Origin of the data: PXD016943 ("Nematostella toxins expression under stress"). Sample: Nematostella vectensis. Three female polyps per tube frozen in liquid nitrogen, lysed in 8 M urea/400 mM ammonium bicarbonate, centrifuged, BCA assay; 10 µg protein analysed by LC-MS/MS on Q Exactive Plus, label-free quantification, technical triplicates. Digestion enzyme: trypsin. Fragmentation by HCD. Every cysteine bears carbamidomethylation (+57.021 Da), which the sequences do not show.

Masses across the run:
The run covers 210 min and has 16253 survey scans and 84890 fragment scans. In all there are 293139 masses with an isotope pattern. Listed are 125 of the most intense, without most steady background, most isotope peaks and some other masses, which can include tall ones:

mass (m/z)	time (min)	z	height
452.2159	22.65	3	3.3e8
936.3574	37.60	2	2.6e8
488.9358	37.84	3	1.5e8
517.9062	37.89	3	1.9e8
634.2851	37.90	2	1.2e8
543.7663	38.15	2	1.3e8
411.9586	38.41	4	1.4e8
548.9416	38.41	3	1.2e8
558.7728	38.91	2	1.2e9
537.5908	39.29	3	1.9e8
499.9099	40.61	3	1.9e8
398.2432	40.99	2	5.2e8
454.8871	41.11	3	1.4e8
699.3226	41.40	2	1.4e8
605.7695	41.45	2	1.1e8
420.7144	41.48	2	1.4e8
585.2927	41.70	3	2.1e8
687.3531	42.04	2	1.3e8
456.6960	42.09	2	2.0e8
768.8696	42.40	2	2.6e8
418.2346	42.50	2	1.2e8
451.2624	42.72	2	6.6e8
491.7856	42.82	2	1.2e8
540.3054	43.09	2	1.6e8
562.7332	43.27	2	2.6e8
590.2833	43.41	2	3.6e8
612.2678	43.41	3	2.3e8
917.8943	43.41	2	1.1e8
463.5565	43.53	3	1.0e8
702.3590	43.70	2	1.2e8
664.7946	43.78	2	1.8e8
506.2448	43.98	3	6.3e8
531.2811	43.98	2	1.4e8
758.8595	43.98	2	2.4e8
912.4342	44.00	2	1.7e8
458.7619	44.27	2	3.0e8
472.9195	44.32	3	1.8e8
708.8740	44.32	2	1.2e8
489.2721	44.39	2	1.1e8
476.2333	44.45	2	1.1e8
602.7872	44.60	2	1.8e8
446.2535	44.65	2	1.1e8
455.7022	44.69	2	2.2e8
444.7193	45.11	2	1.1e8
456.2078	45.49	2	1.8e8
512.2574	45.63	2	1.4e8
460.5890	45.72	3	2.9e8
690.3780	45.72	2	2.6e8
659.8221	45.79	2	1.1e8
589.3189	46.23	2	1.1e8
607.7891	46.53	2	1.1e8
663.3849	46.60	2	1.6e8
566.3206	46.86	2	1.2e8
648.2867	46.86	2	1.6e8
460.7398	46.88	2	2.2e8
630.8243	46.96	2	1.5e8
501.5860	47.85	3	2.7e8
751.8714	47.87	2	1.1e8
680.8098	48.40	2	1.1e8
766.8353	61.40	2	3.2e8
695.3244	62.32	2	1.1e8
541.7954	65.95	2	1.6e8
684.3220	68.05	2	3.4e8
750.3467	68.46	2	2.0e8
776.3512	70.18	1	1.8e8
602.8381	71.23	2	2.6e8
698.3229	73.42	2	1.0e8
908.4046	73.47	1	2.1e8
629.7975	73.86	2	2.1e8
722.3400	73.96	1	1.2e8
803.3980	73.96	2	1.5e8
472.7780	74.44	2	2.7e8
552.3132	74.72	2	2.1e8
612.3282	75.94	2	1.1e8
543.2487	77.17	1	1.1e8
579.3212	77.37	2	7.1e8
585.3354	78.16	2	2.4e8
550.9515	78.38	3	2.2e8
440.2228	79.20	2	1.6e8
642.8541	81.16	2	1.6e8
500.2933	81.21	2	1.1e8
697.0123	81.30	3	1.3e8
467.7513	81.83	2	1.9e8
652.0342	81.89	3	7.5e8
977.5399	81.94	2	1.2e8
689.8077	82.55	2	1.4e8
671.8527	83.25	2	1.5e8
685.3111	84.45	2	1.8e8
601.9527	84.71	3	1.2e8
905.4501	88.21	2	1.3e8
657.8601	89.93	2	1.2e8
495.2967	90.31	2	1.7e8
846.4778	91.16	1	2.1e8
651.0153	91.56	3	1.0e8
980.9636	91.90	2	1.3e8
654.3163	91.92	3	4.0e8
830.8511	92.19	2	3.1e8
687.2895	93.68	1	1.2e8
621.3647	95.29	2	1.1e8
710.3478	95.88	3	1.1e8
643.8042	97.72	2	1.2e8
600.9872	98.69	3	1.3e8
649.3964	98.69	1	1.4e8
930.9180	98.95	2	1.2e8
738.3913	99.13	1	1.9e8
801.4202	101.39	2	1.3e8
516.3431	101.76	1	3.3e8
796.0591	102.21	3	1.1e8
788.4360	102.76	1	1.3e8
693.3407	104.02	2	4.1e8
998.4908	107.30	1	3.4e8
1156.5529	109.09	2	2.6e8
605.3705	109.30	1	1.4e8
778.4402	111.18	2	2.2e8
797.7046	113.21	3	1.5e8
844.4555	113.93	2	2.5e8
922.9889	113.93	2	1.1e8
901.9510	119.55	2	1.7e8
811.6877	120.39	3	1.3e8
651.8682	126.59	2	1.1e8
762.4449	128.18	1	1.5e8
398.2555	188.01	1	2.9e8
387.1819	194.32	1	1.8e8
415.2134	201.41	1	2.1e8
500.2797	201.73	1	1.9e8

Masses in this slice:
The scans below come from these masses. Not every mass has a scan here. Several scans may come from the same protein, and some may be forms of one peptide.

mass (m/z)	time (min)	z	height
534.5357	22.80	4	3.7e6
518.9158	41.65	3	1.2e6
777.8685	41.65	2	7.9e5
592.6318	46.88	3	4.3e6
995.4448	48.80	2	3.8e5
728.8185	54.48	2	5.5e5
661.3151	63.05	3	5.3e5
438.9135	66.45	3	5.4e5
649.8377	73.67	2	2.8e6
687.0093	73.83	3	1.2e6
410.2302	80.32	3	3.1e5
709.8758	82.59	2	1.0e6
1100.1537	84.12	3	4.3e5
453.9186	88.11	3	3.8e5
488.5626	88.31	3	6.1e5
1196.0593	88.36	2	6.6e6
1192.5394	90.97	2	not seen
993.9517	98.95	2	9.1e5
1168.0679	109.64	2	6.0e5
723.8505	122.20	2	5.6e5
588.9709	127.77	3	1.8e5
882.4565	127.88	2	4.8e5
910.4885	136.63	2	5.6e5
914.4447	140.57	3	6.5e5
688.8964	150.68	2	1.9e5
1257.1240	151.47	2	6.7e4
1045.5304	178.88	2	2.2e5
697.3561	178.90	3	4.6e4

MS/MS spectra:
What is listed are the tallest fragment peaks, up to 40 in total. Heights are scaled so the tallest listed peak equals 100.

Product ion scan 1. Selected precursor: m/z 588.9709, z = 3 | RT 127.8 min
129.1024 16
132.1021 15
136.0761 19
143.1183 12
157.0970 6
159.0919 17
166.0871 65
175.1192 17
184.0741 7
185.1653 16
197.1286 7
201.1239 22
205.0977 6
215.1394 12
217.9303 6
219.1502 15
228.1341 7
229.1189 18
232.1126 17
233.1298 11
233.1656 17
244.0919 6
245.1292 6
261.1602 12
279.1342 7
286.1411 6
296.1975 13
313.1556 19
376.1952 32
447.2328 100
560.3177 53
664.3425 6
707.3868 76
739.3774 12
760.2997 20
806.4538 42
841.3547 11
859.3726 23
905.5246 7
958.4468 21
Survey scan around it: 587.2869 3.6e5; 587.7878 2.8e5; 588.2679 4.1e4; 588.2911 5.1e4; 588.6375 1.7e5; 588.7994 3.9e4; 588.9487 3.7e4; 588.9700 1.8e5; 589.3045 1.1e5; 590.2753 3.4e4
Peak assignments: y4 at 447.2328, y6 at 707.3868, y5 at 560.3177, y7 at 806.4538, y3 at 376.1952, b8 at 859.3726, a2 at 201.1239, b9 at 958.4468, b7 at 760.2997, b2 at 229.1189, FL-CO internal at 233.1656, y1 at 175.1192, FL internal at 261.1602, b8-H2O at 841.3547, y8 at 905.5246
Hits:
1. LDEDATN[Deamidated]VVVFLASNR as its M+1 isotope (confidence 90%)

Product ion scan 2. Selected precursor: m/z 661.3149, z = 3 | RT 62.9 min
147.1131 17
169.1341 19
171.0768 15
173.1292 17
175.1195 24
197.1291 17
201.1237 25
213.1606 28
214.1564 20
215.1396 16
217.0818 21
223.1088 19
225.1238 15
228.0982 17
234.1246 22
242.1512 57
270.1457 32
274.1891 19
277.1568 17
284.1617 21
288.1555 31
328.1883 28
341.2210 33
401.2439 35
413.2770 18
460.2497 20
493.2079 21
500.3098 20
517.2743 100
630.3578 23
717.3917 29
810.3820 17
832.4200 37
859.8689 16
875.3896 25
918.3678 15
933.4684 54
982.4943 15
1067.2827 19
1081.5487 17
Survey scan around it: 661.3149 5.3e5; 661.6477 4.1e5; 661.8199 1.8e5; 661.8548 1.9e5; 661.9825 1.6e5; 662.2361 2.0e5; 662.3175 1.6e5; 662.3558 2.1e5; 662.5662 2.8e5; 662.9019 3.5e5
Peak assignments: y5 at 517.2743, y9 at 933.4684, y8 at 832.4200, y7 at 717.3917, y1 at 175.1195, y6 at 630.3578, b2 at 217.0818, y4 at 460.2497, y2 at 274.1891, b8-H2O at 918.3678
Hits:
1. ESSKCENTLTDSLGGEVR (confidence 99%)

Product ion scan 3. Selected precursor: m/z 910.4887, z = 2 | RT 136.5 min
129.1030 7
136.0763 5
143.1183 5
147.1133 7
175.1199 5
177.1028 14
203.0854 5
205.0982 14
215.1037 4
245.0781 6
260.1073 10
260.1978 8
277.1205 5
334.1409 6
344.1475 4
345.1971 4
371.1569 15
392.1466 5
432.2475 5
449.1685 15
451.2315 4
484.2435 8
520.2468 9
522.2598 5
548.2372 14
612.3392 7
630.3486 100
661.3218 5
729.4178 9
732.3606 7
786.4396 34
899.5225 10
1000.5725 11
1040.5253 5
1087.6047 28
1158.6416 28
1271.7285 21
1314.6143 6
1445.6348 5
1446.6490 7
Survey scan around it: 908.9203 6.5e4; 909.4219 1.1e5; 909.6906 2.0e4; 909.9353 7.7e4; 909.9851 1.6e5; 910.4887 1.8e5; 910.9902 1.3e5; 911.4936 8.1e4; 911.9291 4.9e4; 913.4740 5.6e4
Peak assignments: y6 at 630.3486, y8 at 786.4396, y11 at 1087.6047, y12 at 1158.6416, y13 at 1271.7285, PTGD internal at 371.1569, b4 at 449.1685, a2 at 177.1028, b2 at 205.0982, b5 at 548.2372, y10 at 1000.5725, y9 at 899.5225, y7 at 729.4178, y2 at 260.1978, PTGDI internal at 484.2435, y1 at 147.1133, b7 at 732.3606, y6-H2O at 612.3392, y1-H2O at 129.1030, ED internal at 245.0781, b3 at 334.1409, b6 at 661.3218, FE internal at 277.1205, FED internal at 392.1466, y4 at 432.2475, DV internal at 215.1037, EDV internal at 344.1475
Hits:
1. GFEDVLASTLGVPTGDIK as its M+1 isotope (confidence 99%)

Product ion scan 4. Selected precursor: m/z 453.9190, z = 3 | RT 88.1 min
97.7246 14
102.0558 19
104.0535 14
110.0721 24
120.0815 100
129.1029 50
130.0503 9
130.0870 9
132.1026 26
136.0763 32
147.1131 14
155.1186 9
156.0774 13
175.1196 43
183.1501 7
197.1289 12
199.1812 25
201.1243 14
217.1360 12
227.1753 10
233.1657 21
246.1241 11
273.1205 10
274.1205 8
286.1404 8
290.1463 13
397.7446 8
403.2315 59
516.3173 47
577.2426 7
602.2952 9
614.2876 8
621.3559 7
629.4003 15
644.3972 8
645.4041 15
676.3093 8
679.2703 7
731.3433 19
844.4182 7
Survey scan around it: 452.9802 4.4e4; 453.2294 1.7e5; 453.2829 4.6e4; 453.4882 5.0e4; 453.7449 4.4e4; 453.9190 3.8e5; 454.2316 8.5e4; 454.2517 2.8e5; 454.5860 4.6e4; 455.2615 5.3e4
Peak assignments: y3 at 403.2315, y4 at 516.3173, y1 at 175.1196, imm. E at 102.0558, b6 at 731.3433, y5 at 629.4003, imm. M at 104.0535, y2 at 290.1463, y2-NH3 at 273.1205, b5 at 602.2952, b7 at 844.4182
Hits:
1. NMKDIEIIIDR (confidence 99%)

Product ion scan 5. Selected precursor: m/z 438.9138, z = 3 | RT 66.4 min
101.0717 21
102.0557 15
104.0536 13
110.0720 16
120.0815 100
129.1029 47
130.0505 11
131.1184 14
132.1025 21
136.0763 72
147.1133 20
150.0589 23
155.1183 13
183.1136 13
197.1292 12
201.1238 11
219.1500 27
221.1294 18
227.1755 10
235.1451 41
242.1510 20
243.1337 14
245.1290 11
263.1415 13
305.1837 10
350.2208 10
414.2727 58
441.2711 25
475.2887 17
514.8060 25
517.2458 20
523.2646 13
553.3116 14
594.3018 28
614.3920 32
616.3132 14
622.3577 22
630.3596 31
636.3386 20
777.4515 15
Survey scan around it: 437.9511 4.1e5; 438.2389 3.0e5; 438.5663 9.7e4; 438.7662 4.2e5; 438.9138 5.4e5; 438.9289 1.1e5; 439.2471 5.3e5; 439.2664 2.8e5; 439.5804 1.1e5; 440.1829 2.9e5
Peak assignments: imm. F at 120.0815, y1-H2O at 129.1029, b6 at 594.3018, y6 at 622.3577, y1 at 147.1133, y5 at 475.2887, b5 at 523.2646, y4-NH3(2+) at 201.1238, y3 at 305.1837
Hits:
1. GRPPDAVFGLTGK (confidence 99%)

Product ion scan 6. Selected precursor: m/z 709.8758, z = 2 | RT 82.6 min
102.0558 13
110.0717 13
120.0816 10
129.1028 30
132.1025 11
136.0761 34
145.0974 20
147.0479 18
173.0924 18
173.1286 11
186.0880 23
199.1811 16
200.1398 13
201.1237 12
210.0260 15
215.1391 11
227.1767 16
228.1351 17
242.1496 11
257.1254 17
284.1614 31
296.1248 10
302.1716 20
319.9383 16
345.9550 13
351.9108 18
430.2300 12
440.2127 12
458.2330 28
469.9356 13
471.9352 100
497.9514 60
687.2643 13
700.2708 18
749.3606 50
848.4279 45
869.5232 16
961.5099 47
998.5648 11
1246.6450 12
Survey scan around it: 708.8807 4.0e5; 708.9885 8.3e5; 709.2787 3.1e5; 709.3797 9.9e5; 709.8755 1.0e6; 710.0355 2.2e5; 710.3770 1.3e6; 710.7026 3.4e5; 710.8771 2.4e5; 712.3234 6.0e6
Peak assignments: y6 at 749.3606, b9 at 961.5099, y7 at 848.4279, imm. Y at 136.0761, a2 at 145.0974, b2 at 173.0924, imm. E at 102.0558, b5-H2O at 440.2127, y11 at 1246.6450
Hits:
1. TADGLLVYQGPER (confidence 90%)

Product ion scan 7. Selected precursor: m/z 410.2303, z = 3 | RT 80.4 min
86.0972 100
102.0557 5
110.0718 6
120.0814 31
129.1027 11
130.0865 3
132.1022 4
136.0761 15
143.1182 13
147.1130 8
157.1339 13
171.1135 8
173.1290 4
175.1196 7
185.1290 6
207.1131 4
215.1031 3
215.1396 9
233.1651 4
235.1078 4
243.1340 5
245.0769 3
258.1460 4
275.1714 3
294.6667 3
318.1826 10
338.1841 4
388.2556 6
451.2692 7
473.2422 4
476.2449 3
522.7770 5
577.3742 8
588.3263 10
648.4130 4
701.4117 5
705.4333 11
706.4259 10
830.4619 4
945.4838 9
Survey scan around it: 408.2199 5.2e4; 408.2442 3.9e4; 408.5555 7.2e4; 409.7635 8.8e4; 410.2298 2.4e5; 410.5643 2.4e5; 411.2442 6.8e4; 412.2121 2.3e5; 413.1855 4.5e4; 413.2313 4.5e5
Peak assignments: imm. L/I at 86.0972, imm. Y at 136.0761, AV-CO internal at 143.1182, a2 at 157.1339, y4 at 588.3263, EL-CO internal at 215.1396, y7 at 945.4838, AV internal at 171.1135, y3 at 451.2692, y1 at 175.1196, b2 at 185.1290, imm. H at 110.0718, y8(2+) at 522.7770, EL internal at 243.1340, imm. E at 102.0557, y5 at 701.4117, y2 at 338.1841, y7(2+) at 473.2422, y6 at 830.4619, VD internal at 215.1031, DE internal at 245.0769, y4(2+) at 294.6667
Hits:
1. LAVDELHIYR (confidence 99%)

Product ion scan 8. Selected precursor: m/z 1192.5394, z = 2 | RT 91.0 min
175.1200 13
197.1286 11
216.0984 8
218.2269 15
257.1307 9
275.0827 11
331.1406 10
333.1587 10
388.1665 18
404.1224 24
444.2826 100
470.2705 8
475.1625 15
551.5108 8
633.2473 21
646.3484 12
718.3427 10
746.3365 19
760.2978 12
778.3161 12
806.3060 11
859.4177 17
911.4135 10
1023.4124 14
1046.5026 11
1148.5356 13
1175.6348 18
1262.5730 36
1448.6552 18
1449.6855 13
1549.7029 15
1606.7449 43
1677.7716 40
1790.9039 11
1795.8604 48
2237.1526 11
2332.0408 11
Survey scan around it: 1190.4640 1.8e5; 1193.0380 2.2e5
Peak assignments: y4 at 444.2826, y16 at 1606.7449, y17 at 1677.7716, y12 at 1262.5730, y14 at 1448.6552, GGCI internal at 388.1665, y15 at 1549.7029, b11 at 1023.4124, y11 at 1148.5356, b8-H2O at 760.2978, b8 at 778.3161, y6 at 646.3484, GGC internal at 275.0827, GCI internal at 331.1406
Hits:
1. GDFGGCIAGTSVNGANMESDPSIK (confidence 90%)

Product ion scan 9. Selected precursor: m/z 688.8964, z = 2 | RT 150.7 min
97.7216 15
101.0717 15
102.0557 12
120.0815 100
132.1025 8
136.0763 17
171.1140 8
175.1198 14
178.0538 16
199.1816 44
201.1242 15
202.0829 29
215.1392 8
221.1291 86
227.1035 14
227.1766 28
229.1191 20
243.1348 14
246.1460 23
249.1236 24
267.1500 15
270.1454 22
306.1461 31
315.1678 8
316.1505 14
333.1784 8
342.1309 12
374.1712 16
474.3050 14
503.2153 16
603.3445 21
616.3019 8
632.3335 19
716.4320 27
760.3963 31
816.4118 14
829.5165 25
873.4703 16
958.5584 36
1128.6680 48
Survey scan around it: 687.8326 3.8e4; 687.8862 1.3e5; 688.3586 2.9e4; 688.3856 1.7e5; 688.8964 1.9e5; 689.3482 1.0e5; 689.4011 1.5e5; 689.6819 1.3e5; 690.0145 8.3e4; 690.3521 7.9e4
Peak assignments: imm. F at 120.0815, a2 at 221.1291, y10 at 1128.6680, LL-CO internal at 199.1816, y8 at 958.5584, b3 at 306.1461, LL internal at 227.1766, y6 at 716.4320, y7 at 829.5165, b2 at 249.1236, y5 at 603.3445, ESV internal at 316.1505, LE internal at 243.1348, y4 at 474.3050, y1 at 175.1198, imm. E at 102.0557, GL internal at 171.1140, LE-CO internal at 215.1392
Hits:
1. TFGLELLESVLR (confidence 99%)

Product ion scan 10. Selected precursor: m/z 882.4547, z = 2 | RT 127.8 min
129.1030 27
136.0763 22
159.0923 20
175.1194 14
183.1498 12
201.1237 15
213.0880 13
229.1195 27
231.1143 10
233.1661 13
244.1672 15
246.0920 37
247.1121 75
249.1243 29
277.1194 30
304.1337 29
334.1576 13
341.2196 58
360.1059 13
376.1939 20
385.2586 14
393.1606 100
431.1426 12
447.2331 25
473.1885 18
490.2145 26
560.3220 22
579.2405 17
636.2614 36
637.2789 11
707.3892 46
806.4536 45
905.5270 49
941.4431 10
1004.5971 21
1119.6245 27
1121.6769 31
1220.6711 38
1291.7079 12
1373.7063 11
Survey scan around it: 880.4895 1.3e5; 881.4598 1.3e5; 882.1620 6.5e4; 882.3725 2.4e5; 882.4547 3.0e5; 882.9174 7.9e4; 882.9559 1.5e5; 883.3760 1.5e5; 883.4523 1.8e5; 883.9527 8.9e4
Peak assignments: y8 at 905.5270, y6 at 707.3892, y7 at 806.4536, y11 at 1220.6711, b2 at 229.1195, y10 at 1119.6245, y4 at 447.2331, y5 at 560.3220, y9 at 1004.5971, y3 at 376.1939, b4 at 473.1885, a2 at 201.1237, y1 at 175.1194, DED internal at 360.1059, DEDA internal at 431.1426, y12 at 1291.7079
Hits:
1. LDEDATN[Deamidated]VVVFLASNR (confidence 99%)

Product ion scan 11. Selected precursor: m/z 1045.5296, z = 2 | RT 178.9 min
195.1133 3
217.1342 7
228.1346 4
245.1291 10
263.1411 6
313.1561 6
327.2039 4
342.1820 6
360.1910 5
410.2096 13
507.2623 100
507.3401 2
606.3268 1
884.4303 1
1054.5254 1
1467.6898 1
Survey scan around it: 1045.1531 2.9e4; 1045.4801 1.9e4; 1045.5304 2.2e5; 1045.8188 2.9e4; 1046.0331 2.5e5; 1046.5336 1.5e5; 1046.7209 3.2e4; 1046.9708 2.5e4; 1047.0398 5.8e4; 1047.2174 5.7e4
Peak assignments: y4 at 507.2623, y3 at 410.2096, PF internal at 245.1291, PF-CO internal at 217.1342, y2 at 313.1561, PPF internal at 342.1820, b2 at 228.1346, b3 at 327.2039, PP internal at 195.1133, y5 at 606.3268, b13-NH3 at 1467.6898, b10 at 1054.5254
Hits:
1. INVIDVNDNGPWFVPPFF (confidence 90%)

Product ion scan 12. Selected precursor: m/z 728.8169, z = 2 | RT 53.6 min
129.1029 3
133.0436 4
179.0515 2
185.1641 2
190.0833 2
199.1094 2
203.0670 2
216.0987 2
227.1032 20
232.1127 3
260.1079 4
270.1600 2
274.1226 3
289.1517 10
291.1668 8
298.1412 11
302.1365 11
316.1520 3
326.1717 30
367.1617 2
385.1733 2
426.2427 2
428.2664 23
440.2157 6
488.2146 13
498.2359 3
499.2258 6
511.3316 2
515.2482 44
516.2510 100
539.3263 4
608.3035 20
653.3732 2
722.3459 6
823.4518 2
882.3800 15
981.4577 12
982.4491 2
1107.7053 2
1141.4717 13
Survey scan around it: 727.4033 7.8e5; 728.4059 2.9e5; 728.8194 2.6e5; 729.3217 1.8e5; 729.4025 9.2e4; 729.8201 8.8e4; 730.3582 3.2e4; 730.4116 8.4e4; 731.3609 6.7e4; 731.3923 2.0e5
Peak assignments: y6 at 608.3035, y8 at 882.3800, y10 at 1141.4717, y9 at 981.4577, b3-H2O at 298.1412, y3 at 291.1668, y7 at 722.3459, imm. C(cam) at 133.0436, y1-H2O at 129.1029, b3 at 316.1520, b2 at 203.0670
Hits:
1. DSICVCNPGYSGK (confidence 99%)

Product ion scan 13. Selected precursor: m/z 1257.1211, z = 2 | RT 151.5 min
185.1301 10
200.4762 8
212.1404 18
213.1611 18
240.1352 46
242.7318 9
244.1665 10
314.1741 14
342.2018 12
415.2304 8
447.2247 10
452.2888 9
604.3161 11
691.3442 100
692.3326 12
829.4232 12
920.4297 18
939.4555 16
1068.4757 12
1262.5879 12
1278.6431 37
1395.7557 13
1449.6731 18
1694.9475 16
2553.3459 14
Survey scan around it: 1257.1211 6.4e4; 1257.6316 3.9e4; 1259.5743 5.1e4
Peak assignments: y6 at 691.3442, y11 at 1278.6431, b2 at 213.1611, y8 at 939.4555, LAE internal at 314.1741, LA internal at 185.1301, y4 at 447.2247
Hits:
1. LVLAEFDFEGNPLETFPFDQGK (confidence 90%)

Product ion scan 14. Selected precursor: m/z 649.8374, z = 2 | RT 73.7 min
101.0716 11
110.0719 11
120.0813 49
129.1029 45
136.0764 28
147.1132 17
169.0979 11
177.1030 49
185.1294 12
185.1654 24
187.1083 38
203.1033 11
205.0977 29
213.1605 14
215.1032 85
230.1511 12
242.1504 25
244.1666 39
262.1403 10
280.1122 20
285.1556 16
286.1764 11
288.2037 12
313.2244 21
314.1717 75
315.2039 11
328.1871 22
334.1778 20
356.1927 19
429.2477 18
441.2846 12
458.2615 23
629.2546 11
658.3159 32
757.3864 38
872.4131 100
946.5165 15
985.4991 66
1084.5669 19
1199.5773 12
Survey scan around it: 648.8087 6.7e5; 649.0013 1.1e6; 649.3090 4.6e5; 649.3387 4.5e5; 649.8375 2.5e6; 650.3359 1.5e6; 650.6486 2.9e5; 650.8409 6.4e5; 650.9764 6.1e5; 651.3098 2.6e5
Peak assignments: y8 at 872.4131, b2 at 215.1032, b3 at 314.1717, y9 at 985.4991, y1-H2O at 129.1029, y2 at 244.1666, y7 at 757.3864, a2 at 187.1083, y6 at 658.3159, VL-CO internal at 185.1654, DVL internal at 328.1871, y10 at 1084.5669, y4 at 429.2477, y1 at 147.1132, VL internal at 213.1605, a3 at 286.1764, AP internal at 169.0979, y3 at 315.2039
Hits:
1. VDVLDVNDNAPK (confidence 99%)

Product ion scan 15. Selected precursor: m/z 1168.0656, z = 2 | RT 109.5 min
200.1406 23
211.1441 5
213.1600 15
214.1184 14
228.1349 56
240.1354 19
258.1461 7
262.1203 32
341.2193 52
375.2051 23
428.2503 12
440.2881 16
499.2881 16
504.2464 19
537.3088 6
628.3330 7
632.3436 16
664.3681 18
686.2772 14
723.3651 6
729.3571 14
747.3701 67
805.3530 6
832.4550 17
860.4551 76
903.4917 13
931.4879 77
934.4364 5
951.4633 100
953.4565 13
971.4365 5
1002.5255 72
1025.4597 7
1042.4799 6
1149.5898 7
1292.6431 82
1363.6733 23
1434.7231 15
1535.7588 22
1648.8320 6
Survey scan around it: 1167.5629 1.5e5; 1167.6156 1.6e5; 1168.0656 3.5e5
Peak assignments: y8 at 951.4633, y11 at 1292.6431, y12 at 1363.6733, y14 at 1535.7588, AAP internal at 240.1354, y13 at 1434.7231, b7 at 686.2772, b2 at 214.1184, b11-NH3 at 1025.4597, y4 at 537.3088, b11 at 1042.4799, y6 at 723.3651, y15 at 1648.8320, y8-NH3 at 934.4364, b10 at 971.4365
Hits:
1. VNEGNGDITAAPMIPMGEYNLK as its M+1 isotope (confidence 90%)

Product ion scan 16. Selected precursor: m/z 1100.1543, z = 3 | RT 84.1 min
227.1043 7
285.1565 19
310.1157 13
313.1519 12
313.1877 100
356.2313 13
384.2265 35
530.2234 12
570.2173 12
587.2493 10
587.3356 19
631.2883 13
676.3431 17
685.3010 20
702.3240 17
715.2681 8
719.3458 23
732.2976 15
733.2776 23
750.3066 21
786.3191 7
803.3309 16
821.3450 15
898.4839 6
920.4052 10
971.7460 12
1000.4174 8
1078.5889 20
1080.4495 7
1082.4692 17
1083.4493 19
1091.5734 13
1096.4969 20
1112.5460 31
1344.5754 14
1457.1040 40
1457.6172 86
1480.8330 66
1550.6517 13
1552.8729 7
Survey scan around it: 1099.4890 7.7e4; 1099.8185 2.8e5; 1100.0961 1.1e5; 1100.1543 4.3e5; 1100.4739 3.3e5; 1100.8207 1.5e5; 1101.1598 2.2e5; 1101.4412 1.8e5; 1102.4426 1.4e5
Peak assignments: b3 at 313.1877, y25(2+) isotope at 1457.6172, y25(2+) at 1457.1040, b4 at 384.2265, PEGCQL internal at 685.3010, y9 at 1096.4969, VNA internal at 285.1565, y5 at 587.3356, a4 at 356.2313, y15(2+) at 920.4052, y16(2+) at 1000.4174
Hits:
1. VVNAPEGCQLASACPECKNDGYCEPLMAR as its M+2 isotope (confidence 40%)
2. VVNAPEGCQ[Deamidated]LASACPECKNDGYCEPLMAR as its M+1 isotope (confidence 20%)
The extra dalton could be deamidation or an isotope peak.

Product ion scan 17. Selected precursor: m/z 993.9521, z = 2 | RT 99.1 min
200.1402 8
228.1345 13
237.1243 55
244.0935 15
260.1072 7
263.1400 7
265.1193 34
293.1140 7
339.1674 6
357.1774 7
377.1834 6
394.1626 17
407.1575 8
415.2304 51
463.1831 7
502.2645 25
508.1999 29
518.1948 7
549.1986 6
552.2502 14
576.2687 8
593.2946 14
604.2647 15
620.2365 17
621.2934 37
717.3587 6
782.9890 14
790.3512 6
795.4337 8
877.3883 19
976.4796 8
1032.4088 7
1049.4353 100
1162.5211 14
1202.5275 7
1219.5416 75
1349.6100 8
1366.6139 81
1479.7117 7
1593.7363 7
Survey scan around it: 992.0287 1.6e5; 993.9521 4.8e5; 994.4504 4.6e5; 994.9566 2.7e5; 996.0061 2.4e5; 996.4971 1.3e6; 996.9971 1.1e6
Peak assignments: y10 at 1049.4353, y13 at 1366.6139, y12 at 1219.5416, a2 at 237.1243, y4 at 415.2304, b5 at 621.2934, b2 at 265.1193, y5 at 502.2645, y8 at 877.3883, b3 at 394.1626, EN internal at 244.0935, b5-NH3 at 604.2647, a5 at 593.2946, y11 at 1162.5211, NI internal at 228.1345, YEN internal at 407.1575, NI-CO internal at 200.1402, y12-NH3 at 1202.5275, YE internal at 293.1140, ENI internal at 357.1774, y15 at 1593.7363, y10-NH3 at 1032.4088, y7 at 717.3587, ENI-H2O internal at 339.1674
Hits:
1. TYENIFGIGDCTNSPNGK (confidence 99%)

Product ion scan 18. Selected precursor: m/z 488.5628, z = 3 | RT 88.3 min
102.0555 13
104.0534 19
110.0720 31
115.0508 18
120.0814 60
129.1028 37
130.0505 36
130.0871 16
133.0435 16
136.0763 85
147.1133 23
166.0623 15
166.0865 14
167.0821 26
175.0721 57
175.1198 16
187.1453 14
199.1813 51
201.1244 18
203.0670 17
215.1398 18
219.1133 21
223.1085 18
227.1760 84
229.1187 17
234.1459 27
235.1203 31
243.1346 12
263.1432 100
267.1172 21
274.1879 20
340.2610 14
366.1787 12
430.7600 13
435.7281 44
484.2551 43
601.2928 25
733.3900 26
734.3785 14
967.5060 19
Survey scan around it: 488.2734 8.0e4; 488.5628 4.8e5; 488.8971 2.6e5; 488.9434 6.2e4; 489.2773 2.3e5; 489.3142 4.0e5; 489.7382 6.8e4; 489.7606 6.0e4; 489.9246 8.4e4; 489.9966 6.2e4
Peak assignments: imm. Y at 136.0763, a2 at 175.0721, y7(2+) at 435.7281, y8(2+) at 484.2551, y1-H2O at 129.1028, imm. H at 110.0720, y2 at 234.1459, y6 at 733.3900, y1 at 147.1133, y8 at 967.5060, imm. M at 104.0534, b2 at 203.0670, y1-NH3 at 130.0871
Hits:
1. DSYMPHWDVVSK (confidence 99%)

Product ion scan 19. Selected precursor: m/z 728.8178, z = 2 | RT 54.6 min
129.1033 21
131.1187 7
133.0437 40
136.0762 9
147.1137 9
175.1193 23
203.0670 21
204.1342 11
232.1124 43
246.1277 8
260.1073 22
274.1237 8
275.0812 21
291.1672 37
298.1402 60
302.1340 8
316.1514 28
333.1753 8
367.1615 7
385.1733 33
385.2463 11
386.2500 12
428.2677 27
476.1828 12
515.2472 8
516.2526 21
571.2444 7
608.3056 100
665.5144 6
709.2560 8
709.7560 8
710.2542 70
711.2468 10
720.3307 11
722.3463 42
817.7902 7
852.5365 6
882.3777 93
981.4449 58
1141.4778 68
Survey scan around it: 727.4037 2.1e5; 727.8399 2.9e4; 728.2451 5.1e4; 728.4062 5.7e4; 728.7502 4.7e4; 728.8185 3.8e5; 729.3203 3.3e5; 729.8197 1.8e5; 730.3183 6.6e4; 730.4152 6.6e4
The same precursor as scan 12. Shared peaks include that scan's b2, b3, y3, y6, y7, y8, y9 and y10.
Peak assignments: y6 at 608.3056, y8 at 882.3777, y10 at 1141.4778, b3-H2O at 298.1402, y9 at 981.4449, CV-CO internal at 232.1124, y7 at 722.3463, imm. C(cam) at 133.0437, y3 at 291.1672, b3 at 316.1514, CV internal at 260.1073, y1-H2O at 129.1033, b2 at 203.0670, CN internal at 275.0812, b4 at 476.1828, y2 at 204.1342, y1 at 147.1137, imm. Y at 136.0762, IC-CO internal at 246.1277, IC internal at 274.1237, y10(2+) at 571.2444
Hits:
1. DSICVCNPGYSGK (confidence 99%)

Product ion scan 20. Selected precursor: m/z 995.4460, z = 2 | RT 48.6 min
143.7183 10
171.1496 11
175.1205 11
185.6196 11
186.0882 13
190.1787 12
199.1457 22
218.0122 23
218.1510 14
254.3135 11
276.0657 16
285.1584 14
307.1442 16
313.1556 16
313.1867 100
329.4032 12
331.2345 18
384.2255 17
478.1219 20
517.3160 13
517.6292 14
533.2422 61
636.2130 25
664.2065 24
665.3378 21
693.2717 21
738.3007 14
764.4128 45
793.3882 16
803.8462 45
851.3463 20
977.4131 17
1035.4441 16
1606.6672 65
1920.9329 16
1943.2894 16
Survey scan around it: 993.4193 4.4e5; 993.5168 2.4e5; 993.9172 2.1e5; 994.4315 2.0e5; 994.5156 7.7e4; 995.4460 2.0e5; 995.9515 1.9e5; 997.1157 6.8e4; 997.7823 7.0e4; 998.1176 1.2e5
Peak assignments: b3 at 313.1867, y14 at 1606.6672, y4 at 533.2422, y14(2+) at 803.8462, b2 at 199.1457, y5 at 693.2717, y7 at 851.3463, b4 at 384.2255, y9 at 1035.4441, y2 at 307.1442, VNA internal at 285.1584, NA internal at 186.0882, a2 at 171.1496
Hits:
1. VVNAPEGCQLASACPECK (confidence 90%)

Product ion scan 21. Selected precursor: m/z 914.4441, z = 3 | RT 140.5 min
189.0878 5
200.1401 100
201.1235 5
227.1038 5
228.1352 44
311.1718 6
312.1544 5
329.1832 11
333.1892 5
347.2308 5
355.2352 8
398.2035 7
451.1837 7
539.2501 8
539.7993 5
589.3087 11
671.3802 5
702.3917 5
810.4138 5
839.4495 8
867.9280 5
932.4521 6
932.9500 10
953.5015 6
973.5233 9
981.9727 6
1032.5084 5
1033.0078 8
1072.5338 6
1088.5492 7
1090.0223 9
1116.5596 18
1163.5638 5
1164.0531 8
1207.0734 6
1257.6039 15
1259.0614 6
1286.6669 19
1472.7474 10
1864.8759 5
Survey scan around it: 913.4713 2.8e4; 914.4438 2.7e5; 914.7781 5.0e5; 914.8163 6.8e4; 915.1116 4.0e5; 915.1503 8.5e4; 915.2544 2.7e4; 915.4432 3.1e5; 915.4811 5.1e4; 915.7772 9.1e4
Peak assignments: a2 at 200.1401, b2 at 228.1352, y11 at 1286.6669, y9 at 1116.5596, y21(2+) at 1257.6039, b3 at 329.1832, y5 at 589.3087, y15(2+) isotope at 932.9500, y12 at 1472.7474, y18(2+) at 1090.0223, y17(2+) isotope at 1033.0078, y7 at 839.4495, TSFD internal at 451.1837, b4-H2O at 398.2035, b3-H2O at 311.1718, y15(2+) at 932.4521, y8 at 953.5015, y20(2+) at 1207.0734, y16(2+) at 981.9727, y17(2+) at 1032.5084, y14(2+) at 867.9280, TS internal at 189.0878, y6 at 702.3917, y19(2+) at 1163.5638, TV internal at 201.1235, y13(2+) at 810.4138, b3-NH3 at 312.1544, y3 at 333.1892
Hits:
1. NITSFDTVEDFWGIYNHIQQASR (confidence 99%)

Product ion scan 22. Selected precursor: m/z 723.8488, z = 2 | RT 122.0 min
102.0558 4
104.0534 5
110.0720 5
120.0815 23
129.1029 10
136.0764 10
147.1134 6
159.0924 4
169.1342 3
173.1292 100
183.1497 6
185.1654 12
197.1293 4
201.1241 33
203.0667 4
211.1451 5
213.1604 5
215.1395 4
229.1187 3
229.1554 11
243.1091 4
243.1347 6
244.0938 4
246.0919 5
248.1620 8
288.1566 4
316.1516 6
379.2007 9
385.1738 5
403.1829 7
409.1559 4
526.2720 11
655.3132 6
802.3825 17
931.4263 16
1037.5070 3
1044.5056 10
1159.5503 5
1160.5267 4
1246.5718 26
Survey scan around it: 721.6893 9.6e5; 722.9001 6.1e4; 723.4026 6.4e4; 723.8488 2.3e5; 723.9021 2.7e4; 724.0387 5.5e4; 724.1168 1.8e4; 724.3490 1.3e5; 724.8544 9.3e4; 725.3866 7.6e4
Peak assignments: a2 at 173.1292, b2 at 201.1241, y10 at 1246.5718, imm. F at 120.0815, y6 at 802.3825, y7 at 931.4263, y4 at 526.2720, y8 at 1044.5056, y1-H2O at 129.1029, y3 at 379.2007, y2 at 248.1620, b4 at 403.1829, y1 at 147.1134, LSD internal at 316.1516, y5 at 655.3132, LE internal at 243.1347, b4-H2O at 385.1738, imm. M at 104.0534, b3 at 288.1566, SD internal at 203.0667, LE-CO internal at 215.1395, imm. E at 102.0558, DL internal at 229.1187
Hits:
1. SLSDLEFEFMTK (confidence 99%)

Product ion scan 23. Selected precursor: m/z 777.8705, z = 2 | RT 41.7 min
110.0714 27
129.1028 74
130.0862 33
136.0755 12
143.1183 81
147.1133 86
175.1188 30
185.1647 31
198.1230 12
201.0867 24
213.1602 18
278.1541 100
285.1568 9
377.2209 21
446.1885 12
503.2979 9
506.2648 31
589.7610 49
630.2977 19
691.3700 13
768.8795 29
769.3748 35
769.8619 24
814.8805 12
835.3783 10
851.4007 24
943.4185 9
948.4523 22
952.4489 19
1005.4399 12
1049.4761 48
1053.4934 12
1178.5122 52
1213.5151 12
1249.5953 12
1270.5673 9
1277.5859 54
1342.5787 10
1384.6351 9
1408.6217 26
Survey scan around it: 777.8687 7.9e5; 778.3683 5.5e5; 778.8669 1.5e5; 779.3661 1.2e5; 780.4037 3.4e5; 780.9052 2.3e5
Peak assignments: a2 at 185.1647, y1 at 175.1188, y7 at 851.4007, y8 at 952.4489, b2 at 213.1602, y6 at 691.3700, y9 at 1053.4934, y10 at 1213.5151, y11 at 1342.5787, y4 at 503.2979
Hits:
1. LVECTTCTSTQVR (confidence 99%)

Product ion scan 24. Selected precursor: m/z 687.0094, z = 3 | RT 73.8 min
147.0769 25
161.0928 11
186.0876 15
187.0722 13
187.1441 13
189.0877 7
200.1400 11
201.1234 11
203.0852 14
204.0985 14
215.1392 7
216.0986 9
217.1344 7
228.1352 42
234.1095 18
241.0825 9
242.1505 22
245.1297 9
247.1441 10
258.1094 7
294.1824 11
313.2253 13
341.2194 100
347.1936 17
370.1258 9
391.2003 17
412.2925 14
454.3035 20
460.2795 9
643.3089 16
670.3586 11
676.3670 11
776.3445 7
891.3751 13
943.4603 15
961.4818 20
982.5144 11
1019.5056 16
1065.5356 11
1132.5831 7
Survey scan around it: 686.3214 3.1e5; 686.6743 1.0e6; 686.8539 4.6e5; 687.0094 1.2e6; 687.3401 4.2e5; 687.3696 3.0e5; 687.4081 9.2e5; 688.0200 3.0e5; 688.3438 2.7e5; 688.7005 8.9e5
Peak assignments: y3 at 347.1936, b8 at 1019.5056, y4 at 460.2795
Hits:
1. NWPAVKHWSNESYLAEK (confidence 20%)
2. SCFETLLQFSFVSGNPPK as its M+1 isotope (confidence 10%)
Another sequence also explains some of the peaks.

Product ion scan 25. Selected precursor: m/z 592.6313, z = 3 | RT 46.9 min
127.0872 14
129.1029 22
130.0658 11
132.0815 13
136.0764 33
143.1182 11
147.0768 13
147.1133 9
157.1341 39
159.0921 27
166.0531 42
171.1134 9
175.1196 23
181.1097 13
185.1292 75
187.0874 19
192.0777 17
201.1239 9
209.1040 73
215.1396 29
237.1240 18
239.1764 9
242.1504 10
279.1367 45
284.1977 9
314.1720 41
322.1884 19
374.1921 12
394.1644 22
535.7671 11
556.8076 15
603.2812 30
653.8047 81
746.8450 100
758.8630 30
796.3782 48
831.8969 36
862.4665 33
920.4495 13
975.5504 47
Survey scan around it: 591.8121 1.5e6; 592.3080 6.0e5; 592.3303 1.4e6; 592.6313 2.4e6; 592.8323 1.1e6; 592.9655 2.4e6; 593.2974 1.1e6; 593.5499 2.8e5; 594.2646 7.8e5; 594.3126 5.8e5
Peak assignments: y13(2+) at 746.8450, y12(2+) at 653.8047, b2 at 185.1292, y14(2+) at 796.3782, a2 at 157.1341, y15(2+) at 831.8969, y11(2+) at 603.2812, imm. W at 159.0921, y1 at 175.1196, y6(2+) at 374.1921, AV-CO internal at 143.1182, b3 at 284.1977, AV internal at 171.1134
Hits:
1. IAVWTGNATDEEGTRR (confidence 90%)

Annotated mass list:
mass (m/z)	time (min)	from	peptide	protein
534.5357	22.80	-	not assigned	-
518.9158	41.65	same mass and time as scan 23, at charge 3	LVECTTCTSTQVR	Protein MON2 homolog (A7SXQ8)
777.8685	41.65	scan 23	LVECTTCTSTQVR	Protein MON2 homolog (A7SXQ8)
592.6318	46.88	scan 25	IAVWTGNATDEEGTRR	EIF-4F 25 kDa subunit (A7REQ6)
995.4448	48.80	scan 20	VVNAPEGCQLASACPECK	Cadherin 1 (A0A4Y6A8A5)
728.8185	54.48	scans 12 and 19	DSICVCNPGYSGK	Cadherin 1 (A0A4Y6A8A5)
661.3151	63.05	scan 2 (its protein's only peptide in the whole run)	ESSKCENTLTDSLGGEVR	Uncharacterized protein (A7RLU2) (rests on one peptide)
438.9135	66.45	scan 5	GRPPDAVFGLTGK	Cadherin 1 (A0A4Y6A8A5)
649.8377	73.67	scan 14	VDVLDVNDNAPK	Cadherin 1 (A0A4Y6A8A5)
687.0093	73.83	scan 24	NWPAVKHWSNESYLAEK (only a guess)	-
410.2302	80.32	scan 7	LAVDELHIYR	Cadherin 1 (A0A4Y6A8A5)
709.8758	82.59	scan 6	TADGLLVYQGPER	Cadherin 1 (A0A4Y6A8A5)
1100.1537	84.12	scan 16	VVNAPEGCQLASACPECKNDGYCEPLMAR as its M+2 isotope (only a guess)	Cadherin 1 (A0A4Y6A8A5), if the peptide is right
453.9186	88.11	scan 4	NMKDIEIIIDR	Cadherin 1 (A0A4Y6A8A5)
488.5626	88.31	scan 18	DSYMPHWDVVSK	Cadherin 1 (A0A4Y6A8A5)
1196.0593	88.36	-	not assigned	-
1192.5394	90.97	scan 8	GDFGGCIAGTSVNGANMESDPSIK	Cadherin 1 (A0A4Y6A8A5)
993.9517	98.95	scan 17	TYENIFGIGDCTNSPNGK	Sulfide:quinone oxidoreductase, mitochondrial (A7REX4)
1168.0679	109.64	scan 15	VNEGNGDITAAPMIPMGEYNLK as its M+1 isotope	Cadherin 1 (A0A4Y6A8A5)
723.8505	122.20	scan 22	SLSDLEFEFMTK	Cadherin 1 (A0A4Y6A8A5)
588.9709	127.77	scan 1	LDEDATN[Deamidated]VVVFLASNR as its M+1 isotope	Cadherin 1 (A0A4Y6A8A5)
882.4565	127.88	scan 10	LDEDATN[Deamidated]VVVFLASNR	Cadherin 1 (A0A4Y6A8A5)
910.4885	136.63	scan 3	GFEDVLASTLGVPTGDIK as its M+1 isotope	Cadherin 1 (A0A4Y6A8A5)
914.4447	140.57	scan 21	NITSFDTVEDFWGIYNHIQQASR	EIF-4F 25 kDa subunit (A7REQ6)
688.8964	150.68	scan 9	TFGLELLESVLR	Protein MON2 homolog (A7SXQ8)
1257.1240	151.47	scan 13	LVLAEFDFEGNPLETFPFDQGK	Sulfide:quinone oxidoreductase, mitochondrial (A7REX4)
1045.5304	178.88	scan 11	INVIDVNDNGPWFVPPFF	Cadherin 1 (A0A4Y6A8A5)
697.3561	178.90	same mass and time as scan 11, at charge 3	INVIDVNDNGPWFVPPFF	Cadherin 1 (A0A4Y6A8A5)

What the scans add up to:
- Scans 1, 3, 4, 5, 6, 7, 8, 10, 11, 12, 14, 15, 18, 19, 20 and 22: 14 peptides of Cadherin 1 (A0A4Y6A8A5). These scans cover residues 3198-3215, 3310-3321, 3371-3392, 3445-3462, 3486-3497, 3639-3663, 3717-3727, 3809-3826, 3838-3850, 3901-3916, 4068-4091, 4254-4266 and 4298-4307 of its 4356 residues. Scan 16 may belong here too.
- Scans 9 and 23: 2 peptides of Protein MON2 homolog (NEMVEDRAFT_v1g175414, A7SXQ8). These scans cover residues 242-253 and 1646-1658 of its 1691 residues.
- Scans 13 and 17: 2 peptides of Sulfide:quinone oxidoreductase, mitochondrial (NEMVEDRAFT_v1g157740, A7REX4). These scans cover residues 319-336 and 380-401 of its 443 residues.
- Scans 21 and 25: 2 peptides of EIF-4F 25 kDa subunit (NEMVEDRAFT_v1g196099, A7REQ6). These scans cover residues 28-50 and 129-144 of its 183 residues.